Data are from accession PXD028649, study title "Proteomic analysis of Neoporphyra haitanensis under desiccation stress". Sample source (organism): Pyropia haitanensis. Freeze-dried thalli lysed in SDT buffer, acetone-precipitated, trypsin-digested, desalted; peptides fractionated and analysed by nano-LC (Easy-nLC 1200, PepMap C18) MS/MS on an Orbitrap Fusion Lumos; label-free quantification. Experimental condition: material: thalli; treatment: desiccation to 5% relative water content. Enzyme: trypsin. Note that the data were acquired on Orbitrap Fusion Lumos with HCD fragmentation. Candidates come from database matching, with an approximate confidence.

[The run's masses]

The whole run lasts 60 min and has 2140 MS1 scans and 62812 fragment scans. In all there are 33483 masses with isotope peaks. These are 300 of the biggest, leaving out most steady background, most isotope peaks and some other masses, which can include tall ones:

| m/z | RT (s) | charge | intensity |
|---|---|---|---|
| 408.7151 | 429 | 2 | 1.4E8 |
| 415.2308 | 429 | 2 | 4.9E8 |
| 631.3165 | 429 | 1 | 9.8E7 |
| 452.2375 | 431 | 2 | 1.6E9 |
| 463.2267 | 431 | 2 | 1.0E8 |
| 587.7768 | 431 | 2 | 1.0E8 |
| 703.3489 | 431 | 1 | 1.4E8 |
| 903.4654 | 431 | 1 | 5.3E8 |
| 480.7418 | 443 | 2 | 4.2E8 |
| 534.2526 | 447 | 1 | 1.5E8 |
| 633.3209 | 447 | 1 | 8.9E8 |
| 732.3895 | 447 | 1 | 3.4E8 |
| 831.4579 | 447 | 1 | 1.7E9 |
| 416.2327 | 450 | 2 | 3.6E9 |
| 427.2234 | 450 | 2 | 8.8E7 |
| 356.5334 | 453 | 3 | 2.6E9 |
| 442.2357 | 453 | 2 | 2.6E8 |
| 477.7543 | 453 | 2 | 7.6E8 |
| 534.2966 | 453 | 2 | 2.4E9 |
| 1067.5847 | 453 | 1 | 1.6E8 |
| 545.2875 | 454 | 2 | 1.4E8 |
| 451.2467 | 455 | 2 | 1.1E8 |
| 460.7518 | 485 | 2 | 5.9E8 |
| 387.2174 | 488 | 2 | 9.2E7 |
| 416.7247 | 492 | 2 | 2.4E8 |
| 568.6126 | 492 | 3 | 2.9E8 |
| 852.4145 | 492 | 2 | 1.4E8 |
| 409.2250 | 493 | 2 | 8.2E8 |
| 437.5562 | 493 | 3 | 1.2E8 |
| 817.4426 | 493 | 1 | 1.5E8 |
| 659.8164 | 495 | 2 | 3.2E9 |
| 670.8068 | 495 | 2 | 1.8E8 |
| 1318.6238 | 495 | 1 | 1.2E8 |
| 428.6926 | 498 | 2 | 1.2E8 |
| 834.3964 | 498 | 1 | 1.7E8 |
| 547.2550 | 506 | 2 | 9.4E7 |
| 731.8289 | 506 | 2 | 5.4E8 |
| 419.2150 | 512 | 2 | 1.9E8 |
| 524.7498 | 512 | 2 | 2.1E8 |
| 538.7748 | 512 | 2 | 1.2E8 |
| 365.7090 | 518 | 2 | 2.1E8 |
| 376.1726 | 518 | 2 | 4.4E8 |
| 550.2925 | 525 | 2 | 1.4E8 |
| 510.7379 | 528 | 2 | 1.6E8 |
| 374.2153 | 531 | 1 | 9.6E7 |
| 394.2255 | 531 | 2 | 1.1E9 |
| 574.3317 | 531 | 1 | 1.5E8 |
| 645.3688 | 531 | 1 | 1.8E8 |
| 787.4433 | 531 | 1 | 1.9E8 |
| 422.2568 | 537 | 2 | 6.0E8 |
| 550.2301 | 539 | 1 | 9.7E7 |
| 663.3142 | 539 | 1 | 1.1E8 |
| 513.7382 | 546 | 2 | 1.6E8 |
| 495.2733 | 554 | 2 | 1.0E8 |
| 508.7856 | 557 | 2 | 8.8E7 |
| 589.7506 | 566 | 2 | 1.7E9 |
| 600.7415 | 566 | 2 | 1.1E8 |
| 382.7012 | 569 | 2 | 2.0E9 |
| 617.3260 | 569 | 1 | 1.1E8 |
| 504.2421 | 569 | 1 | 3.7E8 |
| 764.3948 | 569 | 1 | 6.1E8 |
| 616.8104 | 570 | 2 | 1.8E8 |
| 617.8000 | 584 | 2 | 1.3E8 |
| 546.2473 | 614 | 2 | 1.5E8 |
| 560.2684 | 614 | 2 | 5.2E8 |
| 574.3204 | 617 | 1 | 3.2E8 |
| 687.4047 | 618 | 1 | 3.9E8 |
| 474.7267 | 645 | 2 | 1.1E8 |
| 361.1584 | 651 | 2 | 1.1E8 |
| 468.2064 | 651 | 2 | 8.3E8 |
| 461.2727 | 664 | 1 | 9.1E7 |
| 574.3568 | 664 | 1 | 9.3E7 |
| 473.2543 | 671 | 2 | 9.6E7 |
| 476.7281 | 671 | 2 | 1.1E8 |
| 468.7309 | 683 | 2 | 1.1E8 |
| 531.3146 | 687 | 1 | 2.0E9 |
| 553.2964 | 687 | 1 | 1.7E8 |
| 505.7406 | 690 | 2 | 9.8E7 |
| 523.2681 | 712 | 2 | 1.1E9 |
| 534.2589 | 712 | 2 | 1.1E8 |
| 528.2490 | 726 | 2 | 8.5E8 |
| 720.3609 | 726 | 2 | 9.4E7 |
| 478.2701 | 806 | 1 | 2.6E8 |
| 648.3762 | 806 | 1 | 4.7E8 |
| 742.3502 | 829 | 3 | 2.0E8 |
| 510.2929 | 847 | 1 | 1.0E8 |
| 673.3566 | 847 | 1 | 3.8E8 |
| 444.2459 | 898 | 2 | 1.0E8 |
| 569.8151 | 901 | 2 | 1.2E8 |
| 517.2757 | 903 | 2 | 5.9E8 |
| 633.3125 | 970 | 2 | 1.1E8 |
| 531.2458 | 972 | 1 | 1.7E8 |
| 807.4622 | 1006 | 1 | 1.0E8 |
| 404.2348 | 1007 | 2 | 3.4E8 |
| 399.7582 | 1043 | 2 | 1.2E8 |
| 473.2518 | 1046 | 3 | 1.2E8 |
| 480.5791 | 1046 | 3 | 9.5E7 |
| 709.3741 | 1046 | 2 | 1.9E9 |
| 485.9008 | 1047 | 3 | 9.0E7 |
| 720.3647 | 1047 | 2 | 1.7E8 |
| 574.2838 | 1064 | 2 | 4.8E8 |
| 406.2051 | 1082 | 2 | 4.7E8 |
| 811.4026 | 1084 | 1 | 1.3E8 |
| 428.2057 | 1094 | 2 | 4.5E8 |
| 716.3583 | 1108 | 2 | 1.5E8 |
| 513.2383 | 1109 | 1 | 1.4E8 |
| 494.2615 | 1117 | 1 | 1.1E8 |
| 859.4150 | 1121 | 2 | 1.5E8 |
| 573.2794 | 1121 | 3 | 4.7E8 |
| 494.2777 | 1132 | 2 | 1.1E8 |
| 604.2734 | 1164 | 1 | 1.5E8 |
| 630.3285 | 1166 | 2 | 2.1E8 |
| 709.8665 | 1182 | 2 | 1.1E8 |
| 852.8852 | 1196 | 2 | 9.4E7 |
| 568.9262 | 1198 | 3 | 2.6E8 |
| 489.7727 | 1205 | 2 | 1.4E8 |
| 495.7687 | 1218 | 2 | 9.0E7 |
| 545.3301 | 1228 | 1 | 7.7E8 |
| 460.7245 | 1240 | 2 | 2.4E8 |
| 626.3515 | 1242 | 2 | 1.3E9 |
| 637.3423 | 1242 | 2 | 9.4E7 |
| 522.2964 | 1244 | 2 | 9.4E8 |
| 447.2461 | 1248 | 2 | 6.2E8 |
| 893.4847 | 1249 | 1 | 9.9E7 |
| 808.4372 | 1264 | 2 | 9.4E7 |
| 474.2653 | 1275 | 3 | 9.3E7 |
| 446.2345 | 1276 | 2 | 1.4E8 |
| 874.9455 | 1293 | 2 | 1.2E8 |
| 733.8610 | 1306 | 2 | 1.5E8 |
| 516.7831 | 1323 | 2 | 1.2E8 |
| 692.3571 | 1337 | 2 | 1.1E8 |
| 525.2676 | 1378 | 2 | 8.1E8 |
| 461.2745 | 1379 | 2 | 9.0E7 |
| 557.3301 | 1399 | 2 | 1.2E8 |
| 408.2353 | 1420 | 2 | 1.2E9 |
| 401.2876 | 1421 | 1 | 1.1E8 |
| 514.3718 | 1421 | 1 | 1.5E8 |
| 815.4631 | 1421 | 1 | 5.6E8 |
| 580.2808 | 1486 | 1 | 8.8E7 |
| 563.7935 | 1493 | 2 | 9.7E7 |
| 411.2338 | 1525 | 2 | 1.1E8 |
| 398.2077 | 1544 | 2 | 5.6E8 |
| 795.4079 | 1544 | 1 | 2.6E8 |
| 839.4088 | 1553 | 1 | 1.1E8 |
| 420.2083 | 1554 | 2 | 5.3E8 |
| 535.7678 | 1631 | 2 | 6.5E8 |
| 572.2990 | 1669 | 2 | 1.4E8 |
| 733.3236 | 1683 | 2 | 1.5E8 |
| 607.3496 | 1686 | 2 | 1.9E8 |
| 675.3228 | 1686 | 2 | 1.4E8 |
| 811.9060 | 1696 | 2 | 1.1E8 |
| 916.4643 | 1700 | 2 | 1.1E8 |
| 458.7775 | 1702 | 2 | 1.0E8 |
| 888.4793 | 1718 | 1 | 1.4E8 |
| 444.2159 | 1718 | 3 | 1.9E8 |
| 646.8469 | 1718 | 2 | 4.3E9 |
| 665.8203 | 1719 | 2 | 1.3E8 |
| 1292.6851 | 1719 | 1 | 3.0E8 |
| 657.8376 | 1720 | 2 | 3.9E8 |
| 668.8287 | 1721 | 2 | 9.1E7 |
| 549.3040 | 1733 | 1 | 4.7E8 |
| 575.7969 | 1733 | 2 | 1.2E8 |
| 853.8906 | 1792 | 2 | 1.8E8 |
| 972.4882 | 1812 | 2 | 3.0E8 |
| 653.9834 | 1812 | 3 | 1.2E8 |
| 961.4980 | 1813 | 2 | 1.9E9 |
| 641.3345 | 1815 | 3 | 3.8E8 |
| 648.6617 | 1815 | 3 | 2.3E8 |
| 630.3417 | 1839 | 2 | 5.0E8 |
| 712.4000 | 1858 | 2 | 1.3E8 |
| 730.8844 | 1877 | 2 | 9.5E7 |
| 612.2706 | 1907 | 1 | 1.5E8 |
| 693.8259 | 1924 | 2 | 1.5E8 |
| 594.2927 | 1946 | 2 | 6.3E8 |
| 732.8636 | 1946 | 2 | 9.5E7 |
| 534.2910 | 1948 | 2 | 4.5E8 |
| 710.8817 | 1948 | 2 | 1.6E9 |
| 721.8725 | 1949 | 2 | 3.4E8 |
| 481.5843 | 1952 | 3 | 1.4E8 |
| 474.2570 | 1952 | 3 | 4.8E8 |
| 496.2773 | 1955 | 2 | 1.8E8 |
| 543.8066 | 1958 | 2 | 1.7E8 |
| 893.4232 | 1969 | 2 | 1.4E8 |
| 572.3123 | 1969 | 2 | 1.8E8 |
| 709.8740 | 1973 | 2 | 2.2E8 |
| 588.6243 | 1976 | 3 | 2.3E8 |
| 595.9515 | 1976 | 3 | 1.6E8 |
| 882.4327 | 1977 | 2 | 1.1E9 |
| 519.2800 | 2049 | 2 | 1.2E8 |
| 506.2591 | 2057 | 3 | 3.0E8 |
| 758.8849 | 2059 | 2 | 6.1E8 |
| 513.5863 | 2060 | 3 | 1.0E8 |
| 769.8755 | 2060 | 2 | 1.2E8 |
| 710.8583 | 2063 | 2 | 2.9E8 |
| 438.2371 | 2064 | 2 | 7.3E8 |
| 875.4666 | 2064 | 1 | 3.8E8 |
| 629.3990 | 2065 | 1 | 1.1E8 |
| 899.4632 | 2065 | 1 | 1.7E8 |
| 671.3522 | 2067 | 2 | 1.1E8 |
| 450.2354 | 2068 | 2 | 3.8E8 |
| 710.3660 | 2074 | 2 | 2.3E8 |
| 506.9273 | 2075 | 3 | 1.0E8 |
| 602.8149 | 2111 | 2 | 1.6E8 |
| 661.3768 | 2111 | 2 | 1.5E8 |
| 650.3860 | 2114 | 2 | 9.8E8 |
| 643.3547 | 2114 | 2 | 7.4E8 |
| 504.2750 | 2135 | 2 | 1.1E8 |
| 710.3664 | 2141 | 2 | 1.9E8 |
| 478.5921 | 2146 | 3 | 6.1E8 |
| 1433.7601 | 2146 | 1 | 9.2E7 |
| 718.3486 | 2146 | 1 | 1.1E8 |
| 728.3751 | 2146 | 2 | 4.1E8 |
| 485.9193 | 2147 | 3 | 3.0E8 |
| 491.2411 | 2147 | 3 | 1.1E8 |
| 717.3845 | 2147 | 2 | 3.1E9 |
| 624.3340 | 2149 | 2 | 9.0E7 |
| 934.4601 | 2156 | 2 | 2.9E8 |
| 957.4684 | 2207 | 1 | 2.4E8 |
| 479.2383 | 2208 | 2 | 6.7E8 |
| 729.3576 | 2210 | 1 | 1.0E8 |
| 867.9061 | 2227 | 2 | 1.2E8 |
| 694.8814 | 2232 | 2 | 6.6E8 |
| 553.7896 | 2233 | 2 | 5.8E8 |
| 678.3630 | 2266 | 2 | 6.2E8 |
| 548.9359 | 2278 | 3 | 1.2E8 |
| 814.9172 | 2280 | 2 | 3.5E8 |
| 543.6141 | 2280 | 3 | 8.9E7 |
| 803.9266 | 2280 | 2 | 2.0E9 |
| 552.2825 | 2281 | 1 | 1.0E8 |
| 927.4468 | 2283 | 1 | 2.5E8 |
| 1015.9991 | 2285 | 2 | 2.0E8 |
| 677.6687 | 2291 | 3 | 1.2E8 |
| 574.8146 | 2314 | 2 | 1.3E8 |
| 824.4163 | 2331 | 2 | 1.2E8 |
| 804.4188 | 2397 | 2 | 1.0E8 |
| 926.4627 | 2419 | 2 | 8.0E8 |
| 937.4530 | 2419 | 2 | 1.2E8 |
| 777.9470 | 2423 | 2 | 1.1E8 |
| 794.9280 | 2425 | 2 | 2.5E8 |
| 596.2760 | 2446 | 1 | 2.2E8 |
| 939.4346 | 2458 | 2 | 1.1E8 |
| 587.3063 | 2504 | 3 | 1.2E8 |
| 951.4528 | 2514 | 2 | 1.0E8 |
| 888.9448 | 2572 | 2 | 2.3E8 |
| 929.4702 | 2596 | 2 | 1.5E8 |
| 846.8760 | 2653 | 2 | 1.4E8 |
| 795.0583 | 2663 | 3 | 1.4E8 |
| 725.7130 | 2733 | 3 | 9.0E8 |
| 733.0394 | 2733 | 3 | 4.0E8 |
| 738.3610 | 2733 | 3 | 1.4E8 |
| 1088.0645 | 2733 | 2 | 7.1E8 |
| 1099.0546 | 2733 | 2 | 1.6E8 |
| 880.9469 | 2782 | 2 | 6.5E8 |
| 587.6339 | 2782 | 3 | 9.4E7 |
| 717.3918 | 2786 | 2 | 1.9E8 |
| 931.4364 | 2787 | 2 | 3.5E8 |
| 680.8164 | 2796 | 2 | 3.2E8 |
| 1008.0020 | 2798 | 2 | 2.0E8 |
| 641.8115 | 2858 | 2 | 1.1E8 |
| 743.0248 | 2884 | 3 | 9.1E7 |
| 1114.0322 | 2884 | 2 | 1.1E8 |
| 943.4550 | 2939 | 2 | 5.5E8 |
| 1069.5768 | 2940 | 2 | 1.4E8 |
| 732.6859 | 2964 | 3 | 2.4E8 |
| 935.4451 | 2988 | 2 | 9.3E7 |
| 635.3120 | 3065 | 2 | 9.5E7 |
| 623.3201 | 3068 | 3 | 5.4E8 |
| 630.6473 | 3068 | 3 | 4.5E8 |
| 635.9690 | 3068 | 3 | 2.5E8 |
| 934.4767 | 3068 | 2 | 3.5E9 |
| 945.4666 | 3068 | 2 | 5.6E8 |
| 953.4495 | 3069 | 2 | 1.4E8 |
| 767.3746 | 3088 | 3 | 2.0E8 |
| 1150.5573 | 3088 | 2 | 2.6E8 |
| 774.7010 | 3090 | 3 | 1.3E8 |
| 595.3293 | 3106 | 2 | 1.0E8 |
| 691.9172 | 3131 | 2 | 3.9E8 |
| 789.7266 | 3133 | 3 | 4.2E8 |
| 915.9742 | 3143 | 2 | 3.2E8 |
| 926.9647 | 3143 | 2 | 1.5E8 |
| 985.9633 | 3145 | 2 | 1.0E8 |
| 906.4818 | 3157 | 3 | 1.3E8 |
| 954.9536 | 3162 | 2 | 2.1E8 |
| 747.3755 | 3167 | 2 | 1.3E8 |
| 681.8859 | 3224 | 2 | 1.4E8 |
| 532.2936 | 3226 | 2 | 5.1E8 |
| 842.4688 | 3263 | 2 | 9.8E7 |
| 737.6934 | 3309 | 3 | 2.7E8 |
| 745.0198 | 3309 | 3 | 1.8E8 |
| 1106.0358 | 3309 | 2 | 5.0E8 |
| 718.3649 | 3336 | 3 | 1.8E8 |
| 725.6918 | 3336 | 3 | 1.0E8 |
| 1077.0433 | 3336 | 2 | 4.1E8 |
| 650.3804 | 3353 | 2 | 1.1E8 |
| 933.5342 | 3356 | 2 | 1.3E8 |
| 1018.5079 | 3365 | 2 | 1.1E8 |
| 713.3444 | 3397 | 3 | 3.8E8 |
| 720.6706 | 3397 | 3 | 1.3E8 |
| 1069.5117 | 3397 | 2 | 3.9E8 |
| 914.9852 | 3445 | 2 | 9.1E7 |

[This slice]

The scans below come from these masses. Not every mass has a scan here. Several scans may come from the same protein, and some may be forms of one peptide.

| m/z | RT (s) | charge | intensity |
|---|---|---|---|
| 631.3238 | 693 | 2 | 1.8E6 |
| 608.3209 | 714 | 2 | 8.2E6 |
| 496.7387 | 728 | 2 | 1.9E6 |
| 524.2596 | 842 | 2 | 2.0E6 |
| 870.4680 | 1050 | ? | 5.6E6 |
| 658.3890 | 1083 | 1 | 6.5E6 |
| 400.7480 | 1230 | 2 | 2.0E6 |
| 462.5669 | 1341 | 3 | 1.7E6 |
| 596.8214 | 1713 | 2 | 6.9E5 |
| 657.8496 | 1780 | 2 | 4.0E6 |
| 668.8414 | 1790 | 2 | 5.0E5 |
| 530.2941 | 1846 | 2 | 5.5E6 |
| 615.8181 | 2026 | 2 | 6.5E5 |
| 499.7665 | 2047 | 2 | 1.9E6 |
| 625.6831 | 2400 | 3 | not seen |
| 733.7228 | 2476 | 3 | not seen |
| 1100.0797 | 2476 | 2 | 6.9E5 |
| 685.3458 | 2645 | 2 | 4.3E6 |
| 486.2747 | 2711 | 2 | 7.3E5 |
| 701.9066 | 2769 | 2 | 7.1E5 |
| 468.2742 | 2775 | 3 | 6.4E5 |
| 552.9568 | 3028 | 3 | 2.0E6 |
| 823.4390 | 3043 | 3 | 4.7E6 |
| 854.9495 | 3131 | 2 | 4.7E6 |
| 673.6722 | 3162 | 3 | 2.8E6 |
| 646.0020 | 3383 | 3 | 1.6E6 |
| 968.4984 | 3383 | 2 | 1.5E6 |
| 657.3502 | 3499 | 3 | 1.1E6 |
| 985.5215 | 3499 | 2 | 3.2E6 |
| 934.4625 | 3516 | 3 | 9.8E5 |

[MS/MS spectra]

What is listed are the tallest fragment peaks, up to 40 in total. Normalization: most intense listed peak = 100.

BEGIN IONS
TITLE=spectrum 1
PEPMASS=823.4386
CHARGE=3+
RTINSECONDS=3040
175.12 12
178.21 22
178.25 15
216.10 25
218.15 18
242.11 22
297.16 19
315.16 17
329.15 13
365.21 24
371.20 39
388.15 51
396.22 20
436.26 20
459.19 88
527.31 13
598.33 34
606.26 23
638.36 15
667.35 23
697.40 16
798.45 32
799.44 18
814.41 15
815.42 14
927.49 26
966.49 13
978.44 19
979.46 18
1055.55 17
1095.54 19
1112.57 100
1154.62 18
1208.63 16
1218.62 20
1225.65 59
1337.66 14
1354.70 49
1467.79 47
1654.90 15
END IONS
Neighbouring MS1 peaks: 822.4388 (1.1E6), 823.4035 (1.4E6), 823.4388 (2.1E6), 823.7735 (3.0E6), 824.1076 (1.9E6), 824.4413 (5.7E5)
Fragment matches: 371.20 y3; 598.33 y5; 697.40 y6; 798.45 y7; 927.49 y8; 1055.55 y9; 1112.57 y10; 1225.65 y11; 1354.70 y12; 1467.79 y13; 815.42 b9; 1095.54 y10-17; 1208.63 y11-17; 1337.66 y12-17; 242.11 b3-18; 329.15 b4-18; 216.10 internal SQ; 297.16 internal TVN-18; 315.16 internal TVN
Hits: {"GTTSQIGGLSVLELGQETVNIHSK": "90%"}
From: Ferredoxin-dependent glutamate synthase (gltB, M9PRB3, Pyropia haitanensis)

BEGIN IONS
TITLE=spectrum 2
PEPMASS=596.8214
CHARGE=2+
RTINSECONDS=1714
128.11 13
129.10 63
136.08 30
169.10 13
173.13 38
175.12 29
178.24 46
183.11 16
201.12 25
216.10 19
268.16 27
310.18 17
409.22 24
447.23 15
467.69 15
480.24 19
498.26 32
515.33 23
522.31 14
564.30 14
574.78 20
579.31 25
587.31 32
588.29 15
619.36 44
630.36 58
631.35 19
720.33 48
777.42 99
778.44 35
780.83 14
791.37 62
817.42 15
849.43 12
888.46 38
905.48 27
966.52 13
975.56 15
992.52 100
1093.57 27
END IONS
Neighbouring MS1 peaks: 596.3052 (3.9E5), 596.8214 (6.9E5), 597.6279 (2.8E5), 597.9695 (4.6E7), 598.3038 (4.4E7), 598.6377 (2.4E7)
Fragment matches: 175.12 y1; 515.33 y4; 630.36 y5; 777.42 y6; 905.48 y7; 992.52 y8; 1093.57 y9; 201.12 b2; 888.46 y7-17; 183.11 b2-18; 173.13 a2
Hits: {"VTSQFDLVQR": "99%"}
From: Uncharacterized protein (I4F81_002975, A0ACC3BQV9, Pyropia yezoensis)

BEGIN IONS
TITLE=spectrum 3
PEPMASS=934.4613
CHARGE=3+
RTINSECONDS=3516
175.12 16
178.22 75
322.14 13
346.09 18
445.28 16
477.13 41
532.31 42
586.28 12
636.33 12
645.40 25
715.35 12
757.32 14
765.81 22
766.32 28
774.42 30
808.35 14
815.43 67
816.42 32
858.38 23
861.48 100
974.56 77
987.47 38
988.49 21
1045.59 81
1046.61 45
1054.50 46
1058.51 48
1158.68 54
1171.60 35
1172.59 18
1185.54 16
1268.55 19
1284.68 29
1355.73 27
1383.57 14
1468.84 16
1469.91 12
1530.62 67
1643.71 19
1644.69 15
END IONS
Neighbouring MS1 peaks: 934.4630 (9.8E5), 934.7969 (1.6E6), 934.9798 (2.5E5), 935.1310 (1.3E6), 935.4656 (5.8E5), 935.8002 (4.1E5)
Fragment matches: 445.28 y4; 532.31 y5; 645.40 y6; 774.42 y7; 861.48 y8; 974.56 y9; 1045.59 y10; 1158.68 y11; 858.38 b8; 1054.50 b10; 1185.54 b11; 1530.62 b14; 765.81 b14^2; 1643.71 b15; 322.14 a3; 346.09 internal DDD; 477.13 internal MDDD
Hits: {"FDSVHTNGPVMDDDILAISEISNAIK": "90%"}
From: Ferredoxin-dependent glutamate synthase (gltB, M9PRB3, Pyropia haitanensis)

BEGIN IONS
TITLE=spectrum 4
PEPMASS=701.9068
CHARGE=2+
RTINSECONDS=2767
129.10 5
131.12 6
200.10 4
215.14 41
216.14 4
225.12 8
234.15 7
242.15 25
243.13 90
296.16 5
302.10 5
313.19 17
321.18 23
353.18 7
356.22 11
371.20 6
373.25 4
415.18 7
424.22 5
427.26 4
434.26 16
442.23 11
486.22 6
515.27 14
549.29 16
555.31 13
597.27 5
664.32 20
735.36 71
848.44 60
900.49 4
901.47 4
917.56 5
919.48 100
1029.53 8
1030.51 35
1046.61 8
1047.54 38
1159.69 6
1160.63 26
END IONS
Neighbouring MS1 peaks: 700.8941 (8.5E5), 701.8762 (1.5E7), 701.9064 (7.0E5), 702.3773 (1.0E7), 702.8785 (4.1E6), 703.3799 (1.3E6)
Fragment matches: 917.56 y7; 1046.61 y8; 1159.69 y9
Hits: {"DKLEQQLFLIR": "85%"}
From: Ferredoxin-dependent glutamate synthase (gltB, M9PRB3, Pyropia haitanensis)
Probably co-isolated: LEIQAIADDISSK (2+), giving 234.15 y2; 243.13 b2; 321.18 y3; 356.22 b3; 434.26 y4; 549.29 y5; 555.31 b5; 664.32 y6; 735.36 y7; 848.44 y8; 919.48 y9

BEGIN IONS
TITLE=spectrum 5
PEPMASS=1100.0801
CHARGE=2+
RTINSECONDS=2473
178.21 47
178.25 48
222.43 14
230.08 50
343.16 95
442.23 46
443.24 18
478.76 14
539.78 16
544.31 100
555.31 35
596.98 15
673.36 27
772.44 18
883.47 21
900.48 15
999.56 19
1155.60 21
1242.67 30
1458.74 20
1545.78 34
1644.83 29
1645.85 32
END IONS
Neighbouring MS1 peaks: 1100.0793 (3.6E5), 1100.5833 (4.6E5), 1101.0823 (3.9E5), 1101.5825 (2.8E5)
Fragment matches: 544.31 y5; 673.36 y6; 900.48 y8; 999.56 y9; 1242.67 y12; 1458.74 y14; 1545.78 y15; 1644.83 y16; 230.08 b2; 343.16 b3; 442.23 b4; 555.31 b5
Hits: {"DNIVIVSSESGVVQVEPSNVK": "99%"}
From: Ferredoxin-dependent glutamate synthase (gltB, M9PRB3, Pyropia haitanensis)

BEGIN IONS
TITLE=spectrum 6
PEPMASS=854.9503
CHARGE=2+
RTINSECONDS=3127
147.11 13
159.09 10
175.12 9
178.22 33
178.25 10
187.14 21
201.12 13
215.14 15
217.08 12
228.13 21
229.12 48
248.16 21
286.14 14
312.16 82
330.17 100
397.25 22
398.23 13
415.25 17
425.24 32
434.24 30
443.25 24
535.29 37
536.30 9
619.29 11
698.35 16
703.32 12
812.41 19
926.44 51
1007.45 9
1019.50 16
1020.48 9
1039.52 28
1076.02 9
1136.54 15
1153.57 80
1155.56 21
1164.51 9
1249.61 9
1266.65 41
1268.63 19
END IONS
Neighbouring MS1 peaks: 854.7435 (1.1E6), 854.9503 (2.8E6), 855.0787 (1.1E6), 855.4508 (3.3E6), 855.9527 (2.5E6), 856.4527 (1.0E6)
Fragment matches: 147.11 y1; 248.16 y2; 434.24 y3; 535.29 y4; 698.35 y5; 812.41 y6; 926.44 y7; 1039.52 y8; 1153.57 y9; 1266.65 y10; 229.12 b2; 330.17 b3; 443.25 b4; 1136.54 y9-17; 1249.61 y10-17; 312.16 b3-18; 425.24 b4-18; 201.12 a2; 415.25 a4; 187.14 internal TL-28; 215.14 internal TL; 217.08 internal DT; 228.13 internal IN; 159.09 W immonium
Hits: {"LDTLININNYTWTK": "99%"}
From: Ferredoxin-dependent glutamate synthase (gltB, M9PRB3, Pyropia haitanensis)

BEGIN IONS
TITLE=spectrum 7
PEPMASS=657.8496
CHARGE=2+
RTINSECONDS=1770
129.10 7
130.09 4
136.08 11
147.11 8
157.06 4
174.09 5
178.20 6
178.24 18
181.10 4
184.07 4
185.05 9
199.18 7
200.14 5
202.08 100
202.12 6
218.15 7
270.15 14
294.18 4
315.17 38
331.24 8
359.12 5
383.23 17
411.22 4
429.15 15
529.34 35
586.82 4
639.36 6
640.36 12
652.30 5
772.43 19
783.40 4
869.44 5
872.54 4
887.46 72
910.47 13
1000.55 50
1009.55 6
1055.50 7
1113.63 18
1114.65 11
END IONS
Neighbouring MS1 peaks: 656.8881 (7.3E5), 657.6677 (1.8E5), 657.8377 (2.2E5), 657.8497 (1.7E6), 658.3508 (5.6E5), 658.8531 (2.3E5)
Fragment matches: 147.11 y1; 218.15 y2; 331.24 y3; 529.34 y5; 772.43 y7; 887.46 y8; 1000.55 y9; 1113.63 y10; 202.08 b2; 315.17 b3; 129.10 y1-18; 130.09 y1-17; 200.14 y2-18; 640.36 y6-17; 869.44 y8-18; 184.07 b2-18; 185.05 b2-17; 411.22 b4-17; 174.09 a2; 359.12 internal DDQ; 383.23 internal PTLA
Hits: {"SNLLDDQPTLAK": "99%"}
From: Ferredoxin-dependent glutamate synthase (gltB, M9PRB3, Pyropia haitanensis)

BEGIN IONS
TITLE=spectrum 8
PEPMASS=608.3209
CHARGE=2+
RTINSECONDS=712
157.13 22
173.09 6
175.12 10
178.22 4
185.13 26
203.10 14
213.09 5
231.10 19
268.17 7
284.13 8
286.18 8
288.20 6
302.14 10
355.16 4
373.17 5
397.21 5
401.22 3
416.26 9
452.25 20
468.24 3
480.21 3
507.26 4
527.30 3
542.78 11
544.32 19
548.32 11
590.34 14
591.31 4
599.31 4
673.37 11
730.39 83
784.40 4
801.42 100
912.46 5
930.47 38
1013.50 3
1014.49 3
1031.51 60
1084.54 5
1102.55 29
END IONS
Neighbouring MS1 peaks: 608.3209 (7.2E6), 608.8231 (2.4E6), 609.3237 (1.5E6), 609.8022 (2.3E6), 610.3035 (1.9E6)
Fragment matches: 175.12 y1; 288.20 y2; 416.26 y3; 544.32 y4; 673.37 y5; 730.39 y6; 801.42 y7; 401.22 y7^2; 930.47 y8; 1031.51 y9; 1102.55 y10; 185.13 b2; 286.18 b3; 527.30 y4-17; 784.40 y7-17; 912.46 y8-18; 1013.50 y9-18; 1014.49 y9-17; 507.26 y9-18^2; 1084.54 y10-18; 542.78 y10-18^2; 268.17 b3-18; 397.21 b4-18; 468.24 b5-18; 157.13 a2; 599.31 precursor-18^2; 173.09 internal AT; 203.10 internal TE-28; 213.09 internal TE-18; 231.10 internal TE; 284.13 internal ATE-18; 302.14 internal ATE; 373.17 internal ATEA
Hits: {"IATEAGEQQLR": "99%"}
From: Ferredoxin-dependent glutamate synthase (gltB, M9PRB3, Pyropia haitanensis)

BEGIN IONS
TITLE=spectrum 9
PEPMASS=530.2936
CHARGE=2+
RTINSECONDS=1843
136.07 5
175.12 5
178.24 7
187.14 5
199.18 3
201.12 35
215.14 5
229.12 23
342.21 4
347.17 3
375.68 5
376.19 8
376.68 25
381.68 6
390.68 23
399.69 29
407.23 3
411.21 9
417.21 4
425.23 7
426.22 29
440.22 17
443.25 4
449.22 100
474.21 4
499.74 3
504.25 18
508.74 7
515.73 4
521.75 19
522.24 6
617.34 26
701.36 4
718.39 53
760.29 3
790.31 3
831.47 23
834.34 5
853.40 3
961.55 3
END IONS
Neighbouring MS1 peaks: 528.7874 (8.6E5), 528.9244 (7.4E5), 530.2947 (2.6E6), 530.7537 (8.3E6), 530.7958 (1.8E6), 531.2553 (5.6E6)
Fragment matches: 175.12 y1; 376.19 y3; 504.25 y4; 617.34 y5; 718.39 y6; 831.47 y7; 229.12 b2; 342.21 b3; 443.25 b4; 701.36 y6-17; 407.23 y7-18^2; 201.12 a2
Hits: {"DLLTLQSNR": "99%"}
From: Ferredoxin-dependent glutamate synthase (gltB, M9PRB3, Pyropia haitanensis)

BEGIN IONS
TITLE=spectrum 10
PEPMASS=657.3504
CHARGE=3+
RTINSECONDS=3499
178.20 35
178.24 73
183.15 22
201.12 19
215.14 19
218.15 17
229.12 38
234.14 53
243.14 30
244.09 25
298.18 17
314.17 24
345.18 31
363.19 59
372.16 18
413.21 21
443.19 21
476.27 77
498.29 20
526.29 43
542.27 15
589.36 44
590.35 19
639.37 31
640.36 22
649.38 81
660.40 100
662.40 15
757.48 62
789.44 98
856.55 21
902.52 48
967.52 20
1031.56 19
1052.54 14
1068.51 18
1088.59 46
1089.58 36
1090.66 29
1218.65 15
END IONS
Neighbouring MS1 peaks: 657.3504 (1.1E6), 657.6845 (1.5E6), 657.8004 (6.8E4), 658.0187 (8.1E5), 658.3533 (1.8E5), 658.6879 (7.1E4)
Fragment matches: 234.14 y2; 363.19 y3; 476.27 y4; 589.36 y5; 660.40 y6; 789.44 y7; 902.52 y8; 1031.56 y9; 1088.59 y10; 229.12 b2; 413.21 b4; 526.29 b5; 639.37 b6; 1068.51 b10; 345.18 y3-18; 201.12 a2; 498.29 a5; 215.14 internal EL-28; 243.14 internal EL; 244.09 internal NE; 298.18 internal SPI; 314.17 internal LEA
Hits: {"LDSPIINEGELEAIIESK": "99%"}
From: Ferredoxin-dependent glutamate synthase (gltB, M9PRB3, Pyropia haitanensis)

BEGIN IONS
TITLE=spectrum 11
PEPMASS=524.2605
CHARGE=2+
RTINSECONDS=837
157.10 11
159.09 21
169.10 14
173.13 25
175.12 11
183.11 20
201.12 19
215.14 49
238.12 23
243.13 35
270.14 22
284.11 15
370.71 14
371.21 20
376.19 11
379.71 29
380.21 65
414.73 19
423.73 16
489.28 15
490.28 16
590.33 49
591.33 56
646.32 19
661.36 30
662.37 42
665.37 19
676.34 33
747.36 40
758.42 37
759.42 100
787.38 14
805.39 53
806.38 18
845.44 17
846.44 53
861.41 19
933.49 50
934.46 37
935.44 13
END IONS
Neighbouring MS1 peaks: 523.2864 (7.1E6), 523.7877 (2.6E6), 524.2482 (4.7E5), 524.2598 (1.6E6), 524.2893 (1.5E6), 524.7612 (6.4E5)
Fragment matches: 676.34 y6; 805.39 y7; 243.13 b2; 787.38 y7-18; 215.14 a2
Hits: {"LEEGPNNFK": "60%"}
From: Ferredoxin-dependent glutamate synthase (gltB, M9PRB3, Pyropia haitanensis), if the peptide is right

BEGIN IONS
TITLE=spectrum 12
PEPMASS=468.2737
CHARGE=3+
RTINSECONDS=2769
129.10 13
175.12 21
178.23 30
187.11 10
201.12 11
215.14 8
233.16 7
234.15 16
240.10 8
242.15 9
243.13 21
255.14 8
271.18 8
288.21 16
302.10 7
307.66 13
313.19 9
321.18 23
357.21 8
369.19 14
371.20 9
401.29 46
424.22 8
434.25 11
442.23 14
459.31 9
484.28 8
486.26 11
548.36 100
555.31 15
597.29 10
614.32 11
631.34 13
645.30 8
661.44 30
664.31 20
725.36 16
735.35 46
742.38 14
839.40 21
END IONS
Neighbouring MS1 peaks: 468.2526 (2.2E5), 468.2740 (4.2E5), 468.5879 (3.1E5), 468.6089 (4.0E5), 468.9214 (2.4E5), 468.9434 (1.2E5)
Fragment matches: 175.12 y1; 288.21 y2; 401.29 y3; 548.36 y4; 661.44 y5; 357.21 b3; 486.26 b4; 614.32 b5; 307.66 b5^2; 742.38 b6; 271.18 y2-17; 597.29 b5-17; 725.36 b6-17; 215.14 internal LE-28; 242.15 internal QL; 243.13 internal LE
Hits: {"DKLEQQLFLIR": "99%"}
From: Ferredoxin-dependent glutamate synthase (gltB, M9PRB3, Pyropia haitanensis)

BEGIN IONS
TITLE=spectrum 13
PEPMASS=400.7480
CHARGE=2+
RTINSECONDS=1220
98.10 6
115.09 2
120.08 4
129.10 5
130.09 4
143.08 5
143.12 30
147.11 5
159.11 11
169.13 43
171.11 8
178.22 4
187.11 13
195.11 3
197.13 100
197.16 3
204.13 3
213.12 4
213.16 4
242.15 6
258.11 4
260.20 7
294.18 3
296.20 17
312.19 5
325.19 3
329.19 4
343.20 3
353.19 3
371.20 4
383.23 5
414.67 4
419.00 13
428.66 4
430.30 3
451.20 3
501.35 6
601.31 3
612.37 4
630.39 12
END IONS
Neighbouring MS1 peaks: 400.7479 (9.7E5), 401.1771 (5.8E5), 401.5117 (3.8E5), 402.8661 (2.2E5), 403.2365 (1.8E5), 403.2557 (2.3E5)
Fragment matches: 147.11 y1; 260.20 y2; 430.30 y4; 501.35 y5; 630.39 y6; 171.11 b2; 371.20 b4; 129.10 y1-18; 130.09 y1-17; 612.37 y6-18; 353.19 b4-18; 143.12 a2; 343.20 a4; 242.15 internal AGL; 258.11 internal EAG
Hits: {"AVEAGLLK": "98%"}
From: Ferredoxin-dependent glutamate synthase (gltB, M9PRB3, Pyropia haitanensis)

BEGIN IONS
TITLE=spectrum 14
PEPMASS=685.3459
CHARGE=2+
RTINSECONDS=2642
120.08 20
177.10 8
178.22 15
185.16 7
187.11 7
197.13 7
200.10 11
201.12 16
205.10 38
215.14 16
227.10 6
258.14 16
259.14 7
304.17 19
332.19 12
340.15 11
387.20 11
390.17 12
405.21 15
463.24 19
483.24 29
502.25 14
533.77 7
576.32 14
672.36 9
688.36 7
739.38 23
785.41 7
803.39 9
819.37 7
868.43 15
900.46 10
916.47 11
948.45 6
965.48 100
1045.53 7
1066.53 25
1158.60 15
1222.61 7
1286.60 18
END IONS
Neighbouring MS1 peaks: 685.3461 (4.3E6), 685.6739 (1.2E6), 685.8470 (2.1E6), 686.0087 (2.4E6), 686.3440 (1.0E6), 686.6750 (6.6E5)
Fragment matches: 332.19 y3; 463.24 y4; 576.32 y5; 739.38 y6; 868.43 y7; 965.48 y8; 483.24 y8^2; 1066.53 y9; 533.77 y9^2; 1222.61 y11; 205.10 b2; 304.17 b3; 405.21 b4; 201.12 y2-17; 948.45 y8-17; 387.20 b4-18; 177.10 a2; 227.10 internal PE; 258.14 internal GVT; 390.17 internal PEY; 120.08 F immonium
Hits: {"FGVTPEYLMNAK": "99%"}
From: Ferredoxin-dependent glutamate synthase (gltB, M9PRB3, Pyropia haitanensis)

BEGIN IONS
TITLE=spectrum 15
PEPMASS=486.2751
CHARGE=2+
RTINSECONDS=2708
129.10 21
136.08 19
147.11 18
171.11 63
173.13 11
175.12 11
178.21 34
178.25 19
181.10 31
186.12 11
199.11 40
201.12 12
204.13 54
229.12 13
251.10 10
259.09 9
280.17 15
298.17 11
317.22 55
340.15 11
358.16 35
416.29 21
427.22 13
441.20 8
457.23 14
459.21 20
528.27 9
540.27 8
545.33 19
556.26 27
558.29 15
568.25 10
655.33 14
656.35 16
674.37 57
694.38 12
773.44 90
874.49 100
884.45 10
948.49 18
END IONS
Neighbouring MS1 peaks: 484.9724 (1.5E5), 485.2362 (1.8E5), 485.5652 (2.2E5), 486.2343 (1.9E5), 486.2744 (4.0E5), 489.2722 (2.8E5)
Fragment matches: 147.11 y1; 204.13 y2; 317.22 y3; 416.29 y4; 545.33 y5; 674.37 y6; 773.44 y7; 874.49 y8; 199.11 b2; 298.17 b3; 427.22 b4; 556.26 b5; 655.33 b6; 129.10 y1-18; 186.12 y2-18; 181.10 b2-18; 280.17 b3-18; 171.11 a2; 528.27 a5; 173.13 internal TV-28; 201.12 internal TV; 229.12 internal VE; 259.09 internal EE; 340.15 internal VEE-18; 358.16 internal VEE; 457.23 internal VEEV; 459.21 internal TVEE
Hits: {"PTVEEVLGK": "99%"}
From: Ferredoxin-dependent glutamate synthase (gltB, M9PRB3, Pyropia haitanensis)

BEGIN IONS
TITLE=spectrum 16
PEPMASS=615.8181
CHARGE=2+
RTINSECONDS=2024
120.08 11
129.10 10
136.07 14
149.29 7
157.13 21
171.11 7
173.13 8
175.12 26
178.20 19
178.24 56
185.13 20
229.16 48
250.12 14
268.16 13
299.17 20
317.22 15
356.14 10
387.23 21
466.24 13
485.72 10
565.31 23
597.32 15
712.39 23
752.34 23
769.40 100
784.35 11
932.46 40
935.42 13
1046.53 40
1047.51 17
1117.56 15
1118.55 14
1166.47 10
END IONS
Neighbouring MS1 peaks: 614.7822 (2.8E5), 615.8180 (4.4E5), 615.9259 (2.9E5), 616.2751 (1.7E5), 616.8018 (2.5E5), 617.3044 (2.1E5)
Fragment matches: 175.12 y1; 466.24 y3; 565.31 y4; 712.39 y5; 769.40 y6; 932.46 y7; 1117.56 y9; 185.13 b2; 299.17 b3; 157.13 a2; 120.08 F immonium; 136.07 Y immonium
Hits: {"LANYGFVQYR": "99%"}
From: Ferredoxin-dependent glutamate synthase (gltB, M9PRB3, Pyropia haitanensis)

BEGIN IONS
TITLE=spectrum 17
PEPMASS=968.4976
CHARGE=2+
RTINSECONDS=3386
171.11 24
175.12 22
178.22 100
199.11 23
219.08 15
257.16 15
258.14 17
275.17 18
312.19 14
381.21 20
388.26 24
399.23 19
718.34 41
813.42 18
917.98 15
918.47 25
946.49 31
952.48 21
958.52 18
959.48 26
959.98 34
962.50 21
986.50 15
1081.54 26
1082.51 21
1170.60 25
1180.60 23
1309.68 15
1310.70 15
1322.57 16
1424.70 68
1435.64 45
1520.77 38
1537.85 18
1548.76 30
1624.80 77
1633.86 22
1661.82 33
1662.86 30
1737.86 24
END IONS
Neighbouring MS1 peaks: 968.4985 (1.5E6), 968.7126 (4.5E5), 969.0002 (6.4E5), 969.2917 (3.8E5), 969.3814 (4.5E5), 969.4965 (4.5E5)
Fragment matches: 275.17 y2; 388.26 y3; 1081.54 y9; 1180.60 y10; 1309.68 y11; 1424.70 y12; 1624.80 y14; 1737.86 y15; 917.98 y16^2; 199.11 b2; 312.19 b3; 399.23 b4; 1170.60 b11; 1435.64 b13; 1548.76 b14; 1661.82 b15; 257.16 y2-18; 258.14 y2-17; 1520.77 y13-17; 381.21 b4-18; 171.11 a2; 959.48 precursor-18^2; 959.98 precursor-17^2
Hits: {"TPISIDEVESVENILQK + a sodium ion in place of a proton (+21.982 Da) (site open)": "90%"}
From: Ferredoxin-dependent glutamate synthase (gltB, M9PRB3, Pyropia haitanensis)

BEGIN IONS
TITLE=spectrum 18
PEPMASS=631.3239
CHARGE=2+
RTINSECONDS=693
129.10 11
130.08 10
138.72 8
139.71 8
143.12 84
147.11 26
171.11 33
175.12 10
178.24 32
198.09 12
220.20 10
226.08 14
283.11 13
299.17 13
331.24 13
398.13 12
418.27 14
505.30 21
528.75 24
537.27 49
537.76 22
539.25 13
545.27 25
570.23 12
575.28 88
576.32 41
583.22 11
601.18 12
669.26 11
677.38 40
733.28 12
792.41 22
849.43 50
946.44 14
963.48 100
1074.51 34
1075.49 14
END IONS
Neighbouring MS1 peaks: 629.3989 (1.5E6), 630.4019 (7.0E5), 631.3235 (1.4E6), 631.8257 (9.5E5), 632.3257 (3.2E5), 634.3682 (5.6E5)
Fragment matches: 147.11 y1; 331.24 y3; 418.27 y4; 505.30 y5; 677.38 y7; 792.41 y8; 849.43 y9; 963.48 y10; 171.11 b2; 299.17 b3; 129.10 y1-18; 130.08 y1-17; 1074.51 y11-17; 537.27 y11-18^2; 537.76 y11-17^2; 143.12 a2
Hits: {"GLQNGDTASSAIK": "99%"}
From: Ferredoxin-dependent glutamate synthase (gltB, M9PRB3, Pyropia haitanensis)

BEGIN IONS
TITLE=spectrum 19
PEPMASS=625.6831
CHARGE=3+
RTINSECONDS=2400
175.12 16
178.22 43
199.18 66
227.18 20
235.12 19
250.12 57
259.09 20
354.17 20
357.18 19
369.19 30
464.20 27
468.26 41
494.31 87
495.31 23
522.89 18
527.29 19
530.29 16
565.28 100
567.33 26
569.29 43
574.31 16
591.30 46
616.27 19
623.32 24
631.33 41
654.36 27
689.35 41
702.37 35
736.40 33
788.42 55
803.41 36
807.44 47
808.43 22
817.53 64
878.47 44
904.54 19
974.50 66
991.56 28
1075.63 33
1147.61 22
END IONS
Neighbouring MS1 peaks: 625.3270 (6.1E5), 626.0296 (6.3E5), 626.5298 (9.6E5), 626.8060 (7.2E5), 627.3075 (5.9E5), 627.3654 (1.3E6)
Fragment matches: 494.31 y4; 817.53 y7; 1075.63 y10; 227.18 b2; 808.43 b16^2; 199.18 a2
Hits: {"ILSDVNSAGNSPLLPHLK": "90%"}
From: Ferredoxin-dependent glutamate synthase (gltB, M9PRB3, Pyropia haitanensis)

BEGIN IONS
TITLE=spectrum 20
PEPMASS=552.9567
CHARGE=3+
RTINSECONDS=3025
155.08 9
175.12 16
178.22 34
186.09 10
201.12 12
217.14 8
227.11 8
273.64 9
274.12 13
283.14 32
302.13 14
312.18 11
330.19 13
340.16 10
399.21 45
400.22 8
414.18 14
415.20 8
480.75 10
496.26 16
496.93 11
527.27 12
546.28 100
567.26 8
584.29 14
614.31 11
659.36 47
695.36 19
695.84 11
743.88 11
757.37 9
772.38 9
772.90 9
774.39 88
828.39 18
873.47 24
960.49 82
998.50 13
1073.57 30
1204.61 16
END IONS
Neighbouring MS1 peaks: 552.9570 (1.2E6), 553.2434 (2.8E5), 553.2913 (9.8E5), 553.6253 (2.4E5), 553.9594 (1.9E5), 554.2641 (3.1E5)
Fragment matches: 175.12 y1; 312.18 y2; 399.21 y3; 546.28 y4; 273.64 y4^2; 659.36 y5; 330.19 y5^2; 774.39 y6; 960.49 y8; 480.75 y8^2; 1073.57 y9; 1204.61 y10; 743.88 y13^2; 496.26 y13^3; 584.29 b6; 998.50 b10; 567.26 b6-17; 155.08 internal GP; 186.09 internal GQ; 201.12 internal IS; 283.14 internal PGQ; 340.16 internal GPGQ; 414.18 internal PGQM; 527.27 internal PGQMI
Hits: {"LGPGQMISVDIFSHR": "99%"}
From: Ferredoxin-dependent glutamate synthase (gltB, M9PRB3, Pyropia haitanensis)

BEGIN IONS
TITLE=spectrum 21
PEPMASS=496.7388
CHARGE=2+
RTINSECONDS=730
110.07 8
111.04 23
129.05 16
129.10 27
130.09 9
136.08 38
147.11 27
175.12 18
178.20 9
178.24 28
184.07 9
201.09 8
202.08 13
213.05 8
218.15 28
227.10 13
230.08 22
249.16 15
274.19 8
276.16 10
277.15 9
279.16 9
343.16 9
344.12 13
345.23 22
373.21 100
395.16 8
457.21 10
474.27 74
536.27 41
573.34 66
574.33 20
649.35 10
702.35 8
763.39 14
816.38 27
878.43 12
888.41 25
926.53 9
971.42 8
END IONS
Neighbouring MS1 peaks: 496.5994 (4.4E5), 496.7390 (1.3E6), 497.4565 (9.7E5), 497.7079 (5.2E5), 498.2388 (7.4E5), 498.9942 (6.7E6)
Fragment matches: 147.11 y1; 276.16 y2; 373.21 y3; 536.27 y4; 649.35 y5; 763.39 y6; 878.43 y7; 230.08 b2; 344.12 b3; 129.10 y1-18; 130.09 y1-17; 213.05 b2-17; 202.08 a2; 136.08 Y immonium
Hits: {"NDNLYPEK": "99%"}
From: Ferredoxin-dependent glutamate synthase (gltB, M9PRB3, Pyropia haitanensis)

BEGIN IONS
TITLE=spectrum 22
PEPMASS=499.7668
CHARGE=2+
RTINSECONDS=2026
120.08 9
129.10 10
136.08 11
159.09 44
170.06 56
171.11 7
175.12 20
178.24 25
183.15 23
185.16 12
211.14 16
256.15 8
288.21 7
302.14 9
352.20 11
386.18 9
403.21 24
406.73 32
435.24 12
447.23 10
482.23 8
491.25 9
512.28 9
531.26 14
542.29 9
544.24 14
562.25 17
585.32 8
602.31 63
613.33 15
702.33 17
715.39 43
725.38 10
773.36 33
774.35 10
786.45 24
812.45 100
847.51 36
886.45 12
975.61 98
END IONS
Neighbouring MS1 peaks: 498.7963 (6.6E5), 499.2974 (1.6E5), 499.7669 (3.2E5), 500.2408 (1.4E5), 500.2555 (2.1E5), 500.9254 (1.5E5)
Fragment matches: 175.12 y1; 403.21 y3; 531.26 y4; 602.31 y5; 715.39 y6; 812.45 y7; 406.73 y7^2; 386.18 y3-17; 256.15 a2; 491.25 precursor-17^2; 183.15 internal PL-28; 211.14 internal PL; 159.09 W immonium
Hits: {"WPLAQPMR": "98%"}
From: Ferredoxin-dependent glutamate synthase (gltB, M9PRB3, Pyropia haitanensis)

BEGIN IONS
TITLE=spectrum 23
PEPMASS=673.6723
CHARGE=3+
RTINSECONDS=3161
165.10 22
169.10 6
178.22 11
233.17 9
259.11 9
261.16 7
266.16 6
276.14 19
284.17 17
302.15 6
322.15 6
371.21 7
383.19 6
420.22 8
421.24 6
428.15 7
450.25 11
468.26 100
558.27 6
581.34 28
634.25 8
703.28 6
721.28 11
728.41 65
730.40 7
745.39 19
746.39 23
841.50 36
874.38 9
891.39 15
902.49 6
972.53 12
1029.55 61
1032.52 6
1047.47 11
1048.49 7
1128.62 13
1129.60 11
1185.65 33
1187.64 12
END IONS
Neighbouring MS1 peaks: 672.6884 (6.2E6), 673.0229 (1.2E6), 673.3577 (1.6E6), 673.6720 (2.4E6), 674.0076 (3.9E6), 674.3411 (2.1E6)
Fragment matches: 284.17 y2; 371.21 y3; 468.26 y4; 581.34 y5; 728.41 y6; 841.50 y7; 972.53 y8; 1029.55 y9; 1128.62 y10; 1185.65 y11; 276.14 b2; 634.25 b5; 721.28 b6; 891.39 b8; 1047.47 b10; 266.16 y2-18; 450.25 y4-18; 259.11 b2-17; 703.28 b6-18; 233.17 internal LF-28; 261.16 internal LF; 302.15 internal GML; 322.15 internal PSH
Hits: {"FQENDSIGVGMLFLPSHK": "99%"}
From: Ferredoxin-dependent glutamate synthase (gltB, M9PRB3, Pyropia haitanensis)

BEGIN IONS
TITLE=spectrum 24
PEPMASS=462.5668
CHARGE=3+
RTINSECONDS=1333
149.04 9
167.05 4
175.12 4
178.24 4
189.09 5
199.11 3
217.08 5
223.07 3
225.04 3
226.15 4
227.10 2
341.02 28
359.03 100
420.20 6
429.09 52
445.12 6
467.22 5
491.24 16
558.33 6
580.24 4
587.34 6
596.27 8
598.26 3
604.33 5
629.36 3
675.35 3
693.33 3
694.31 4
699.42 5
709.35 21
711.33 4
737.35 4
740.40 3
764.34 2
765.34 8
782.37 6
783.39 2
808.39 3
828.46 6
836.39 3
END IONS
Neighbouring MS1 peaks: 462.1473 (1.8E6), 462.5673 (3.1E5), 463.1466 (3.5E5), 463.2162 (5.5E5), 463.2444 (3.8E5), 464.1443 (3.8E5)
Fragment matches: 175.12 y1; 420.20 y3; 491.24 y4; 604.33 y5; 675.35 y6; 598.26 b5; 711.33 b6; 782.37 b7; 580.24 b5-18; 693.33 b6-18
Hits: {"ETHETLAIAMNR": "90%"}
From: Ferredoxin-dependent glutamate synthase (gltB, M9PRB3, Pyropia haitanensis)

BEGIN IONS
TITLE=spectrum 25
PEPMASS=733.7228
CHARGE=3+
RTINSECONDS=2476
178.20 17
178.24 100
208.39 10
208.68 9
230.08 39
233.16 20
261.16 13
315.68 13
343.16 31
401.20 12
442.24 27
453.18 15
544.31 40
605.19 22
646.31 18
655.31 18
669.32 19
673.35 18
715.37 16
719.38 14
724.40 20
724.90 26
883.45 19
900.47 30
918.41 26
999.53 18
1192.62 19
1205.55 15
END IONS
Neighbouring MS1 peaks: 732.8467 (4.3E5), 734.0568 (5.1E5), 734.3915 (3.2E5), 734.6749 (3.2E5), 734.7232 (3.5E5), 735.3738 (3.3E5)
Same neutral mass as scan 5, at another charge and at about the same time. The peaks in common include that scan's b2, b3, b4, y5, y6 and y8.
Fragment matches: 544.31 y5; 673.35 y6; 900.47 y8; 999.53 y9; 230.08 b2; 343.16 b3; 442.24 b4; 883.45 y8-17; 724.40 b7-17
Hits: {"DNIVIVSSESGVVQVEPSNVK": "90%"}
From: Ferredoxin-dependent glutamate synthase (gltB, M9PRB3, Pyropia haitanensis)

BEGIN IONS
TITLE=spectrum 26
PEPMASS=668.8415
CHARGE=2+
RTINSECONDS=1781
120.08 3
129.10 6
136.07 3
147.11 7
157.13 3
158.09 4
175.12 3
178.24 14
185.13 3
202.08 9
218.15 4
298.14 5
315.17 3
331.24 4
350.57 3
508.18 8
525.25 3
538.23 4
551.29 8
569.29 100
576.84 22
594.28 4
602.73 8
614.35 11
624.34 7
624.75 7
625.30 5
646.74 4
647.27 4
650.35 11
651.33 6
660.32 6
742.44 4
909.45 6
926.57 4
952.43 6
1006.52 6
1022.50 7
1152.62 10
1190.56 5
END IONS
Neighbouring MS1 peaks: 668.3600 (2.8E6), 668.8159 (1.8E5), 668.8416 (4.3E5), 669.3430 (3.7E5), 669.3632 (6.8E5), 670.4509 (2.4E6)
Relative to scan 7, this peptide measures about 21.98 Da heavier. Recurring here: that scan's b2, b3, y1, y2 and y3. Moved by the same mass: that scan's y8 to 909.45.
Fragment matches: 147.11 y1; 218.15 y2; 331.24 y3; 909.45 y8; 1022.50 y9; 202.08 b2; 315.17 b3; 1190.56 b11; 129.10 y1-18; 298.14 b3-17; 660.32 precursor-17^2
Hits: {"SNLLDDQPTLAK and a sodium ion in place of a proton (+21.982 Da), position not fixed by the fragments": "90%"}
From: Ferredoxin-dependent glutamate synthase (gltB, M9PRB3, Pyropia haitanensis)

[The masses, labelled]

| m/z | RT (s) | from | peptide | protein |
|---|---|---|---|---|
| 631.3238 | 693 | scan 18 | GLQNGDTASSAIK | gltB |
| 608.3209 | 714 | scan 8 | IATEAGEQQLR | gltB |
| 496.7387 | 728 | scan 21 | NDNLYPEK | gltB |
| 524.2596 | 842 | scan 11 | LEEGPNNFK (uncertain) | gltB, if the peptide is right |
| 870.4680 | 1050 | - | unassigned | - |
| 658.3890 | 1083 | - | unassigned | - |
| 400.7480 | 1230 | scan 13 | AVEAGLLK | gltB |
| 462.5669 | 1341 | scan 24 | ETHETLAIAMNR | gltB |
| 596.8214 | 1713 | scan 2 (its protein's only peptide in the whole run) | VTSQFDLVQR | Uncharacterized protein (A0ACC3BQV9) (rests on one peptide) |
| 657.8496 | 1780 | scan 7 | SNLLDDQPTLAK | gltB |
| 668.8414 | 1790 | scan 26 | SNLLDDQPTLAK, carrying a sodium ion in place of a proton (+21.982 Da) at an undetermined site | gltB |
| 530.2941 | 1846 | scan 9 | DLLTLQSNR | gltB |
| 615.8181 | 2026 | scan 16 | LANYGFVQYR | gltB |
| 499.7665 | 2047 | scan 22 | WPLAQPMR | gltB |
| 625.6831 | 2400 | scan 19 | ILSDVNSAGNSPLLPHLK | gltB |
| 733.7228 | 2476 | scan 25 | DNIVIVSSESGVVQVEPSNVK | gltB |
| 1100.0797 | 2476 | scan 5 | DNIVIVSSESGVVQVEPSNVK | gltB |
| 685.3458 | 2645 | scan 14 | FGVTPEYLMNAK | gltB |
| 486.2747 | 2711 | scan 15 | PTVEEVLGK | gltB |
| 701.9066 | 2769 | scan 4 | DKLEQQLFLIR | gltB |
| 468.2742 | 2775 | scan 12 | DKLEQQLFLIR | gltB |
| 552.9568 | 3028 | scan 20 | LGPGQMISVDIFSHR | gltB |
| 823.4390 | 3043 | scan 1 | GTTSQIGGLSVLELGQETVNIHSK | gltB |
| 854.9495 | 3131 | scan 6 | LDTLININNYTWTK | gltB |
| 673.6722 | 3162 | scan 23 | FQENDSIGVGMLFLPSHK | gltB |
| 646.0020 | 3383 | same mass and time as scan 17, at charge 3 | TPISIDEVESVENILQK with a sodium ion in place of a proton (+21.982 Da); the site is not settled | gltB |
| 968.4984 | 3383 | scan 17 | TPISIDEVESVENILQK, carrying a sodium ion in place of a proton (+21.982 Da) at an undetermined site | gltB |
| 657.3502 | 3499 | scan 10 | LDSPIINEGELEAIIESK | gltB |
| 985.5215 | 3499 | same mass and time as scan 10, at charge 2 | LDSPIINEGELEAIIESK | gltB |
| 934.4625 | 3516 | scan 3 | FDSVHTNGPVMDDDILAISEISNAIK | gltB |

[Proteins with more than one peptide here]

- Scans 1, 3, 4, 5, 6, 7, 8, 9, 10, 12, 13, 14, 15, 16, 17, 18, 19, 20, 21, 22, 23, 24, 25 and 26: 21 peptides of Ferredoxin-dependent glutamate synthase (gltB, M9PRB3, Pyropia haitanensis). These scans cover residues 97-114, 140-148, 170-180, 250-257, 393-413, 418-432, 559-570, 574-591, 638-645, 738-745, 780-803, 813-822, 867-892, 906-917, 936-966, 973-984, 1242-1281 and 1471-1481 of its 1536 residues. Scan 11 may belong here too.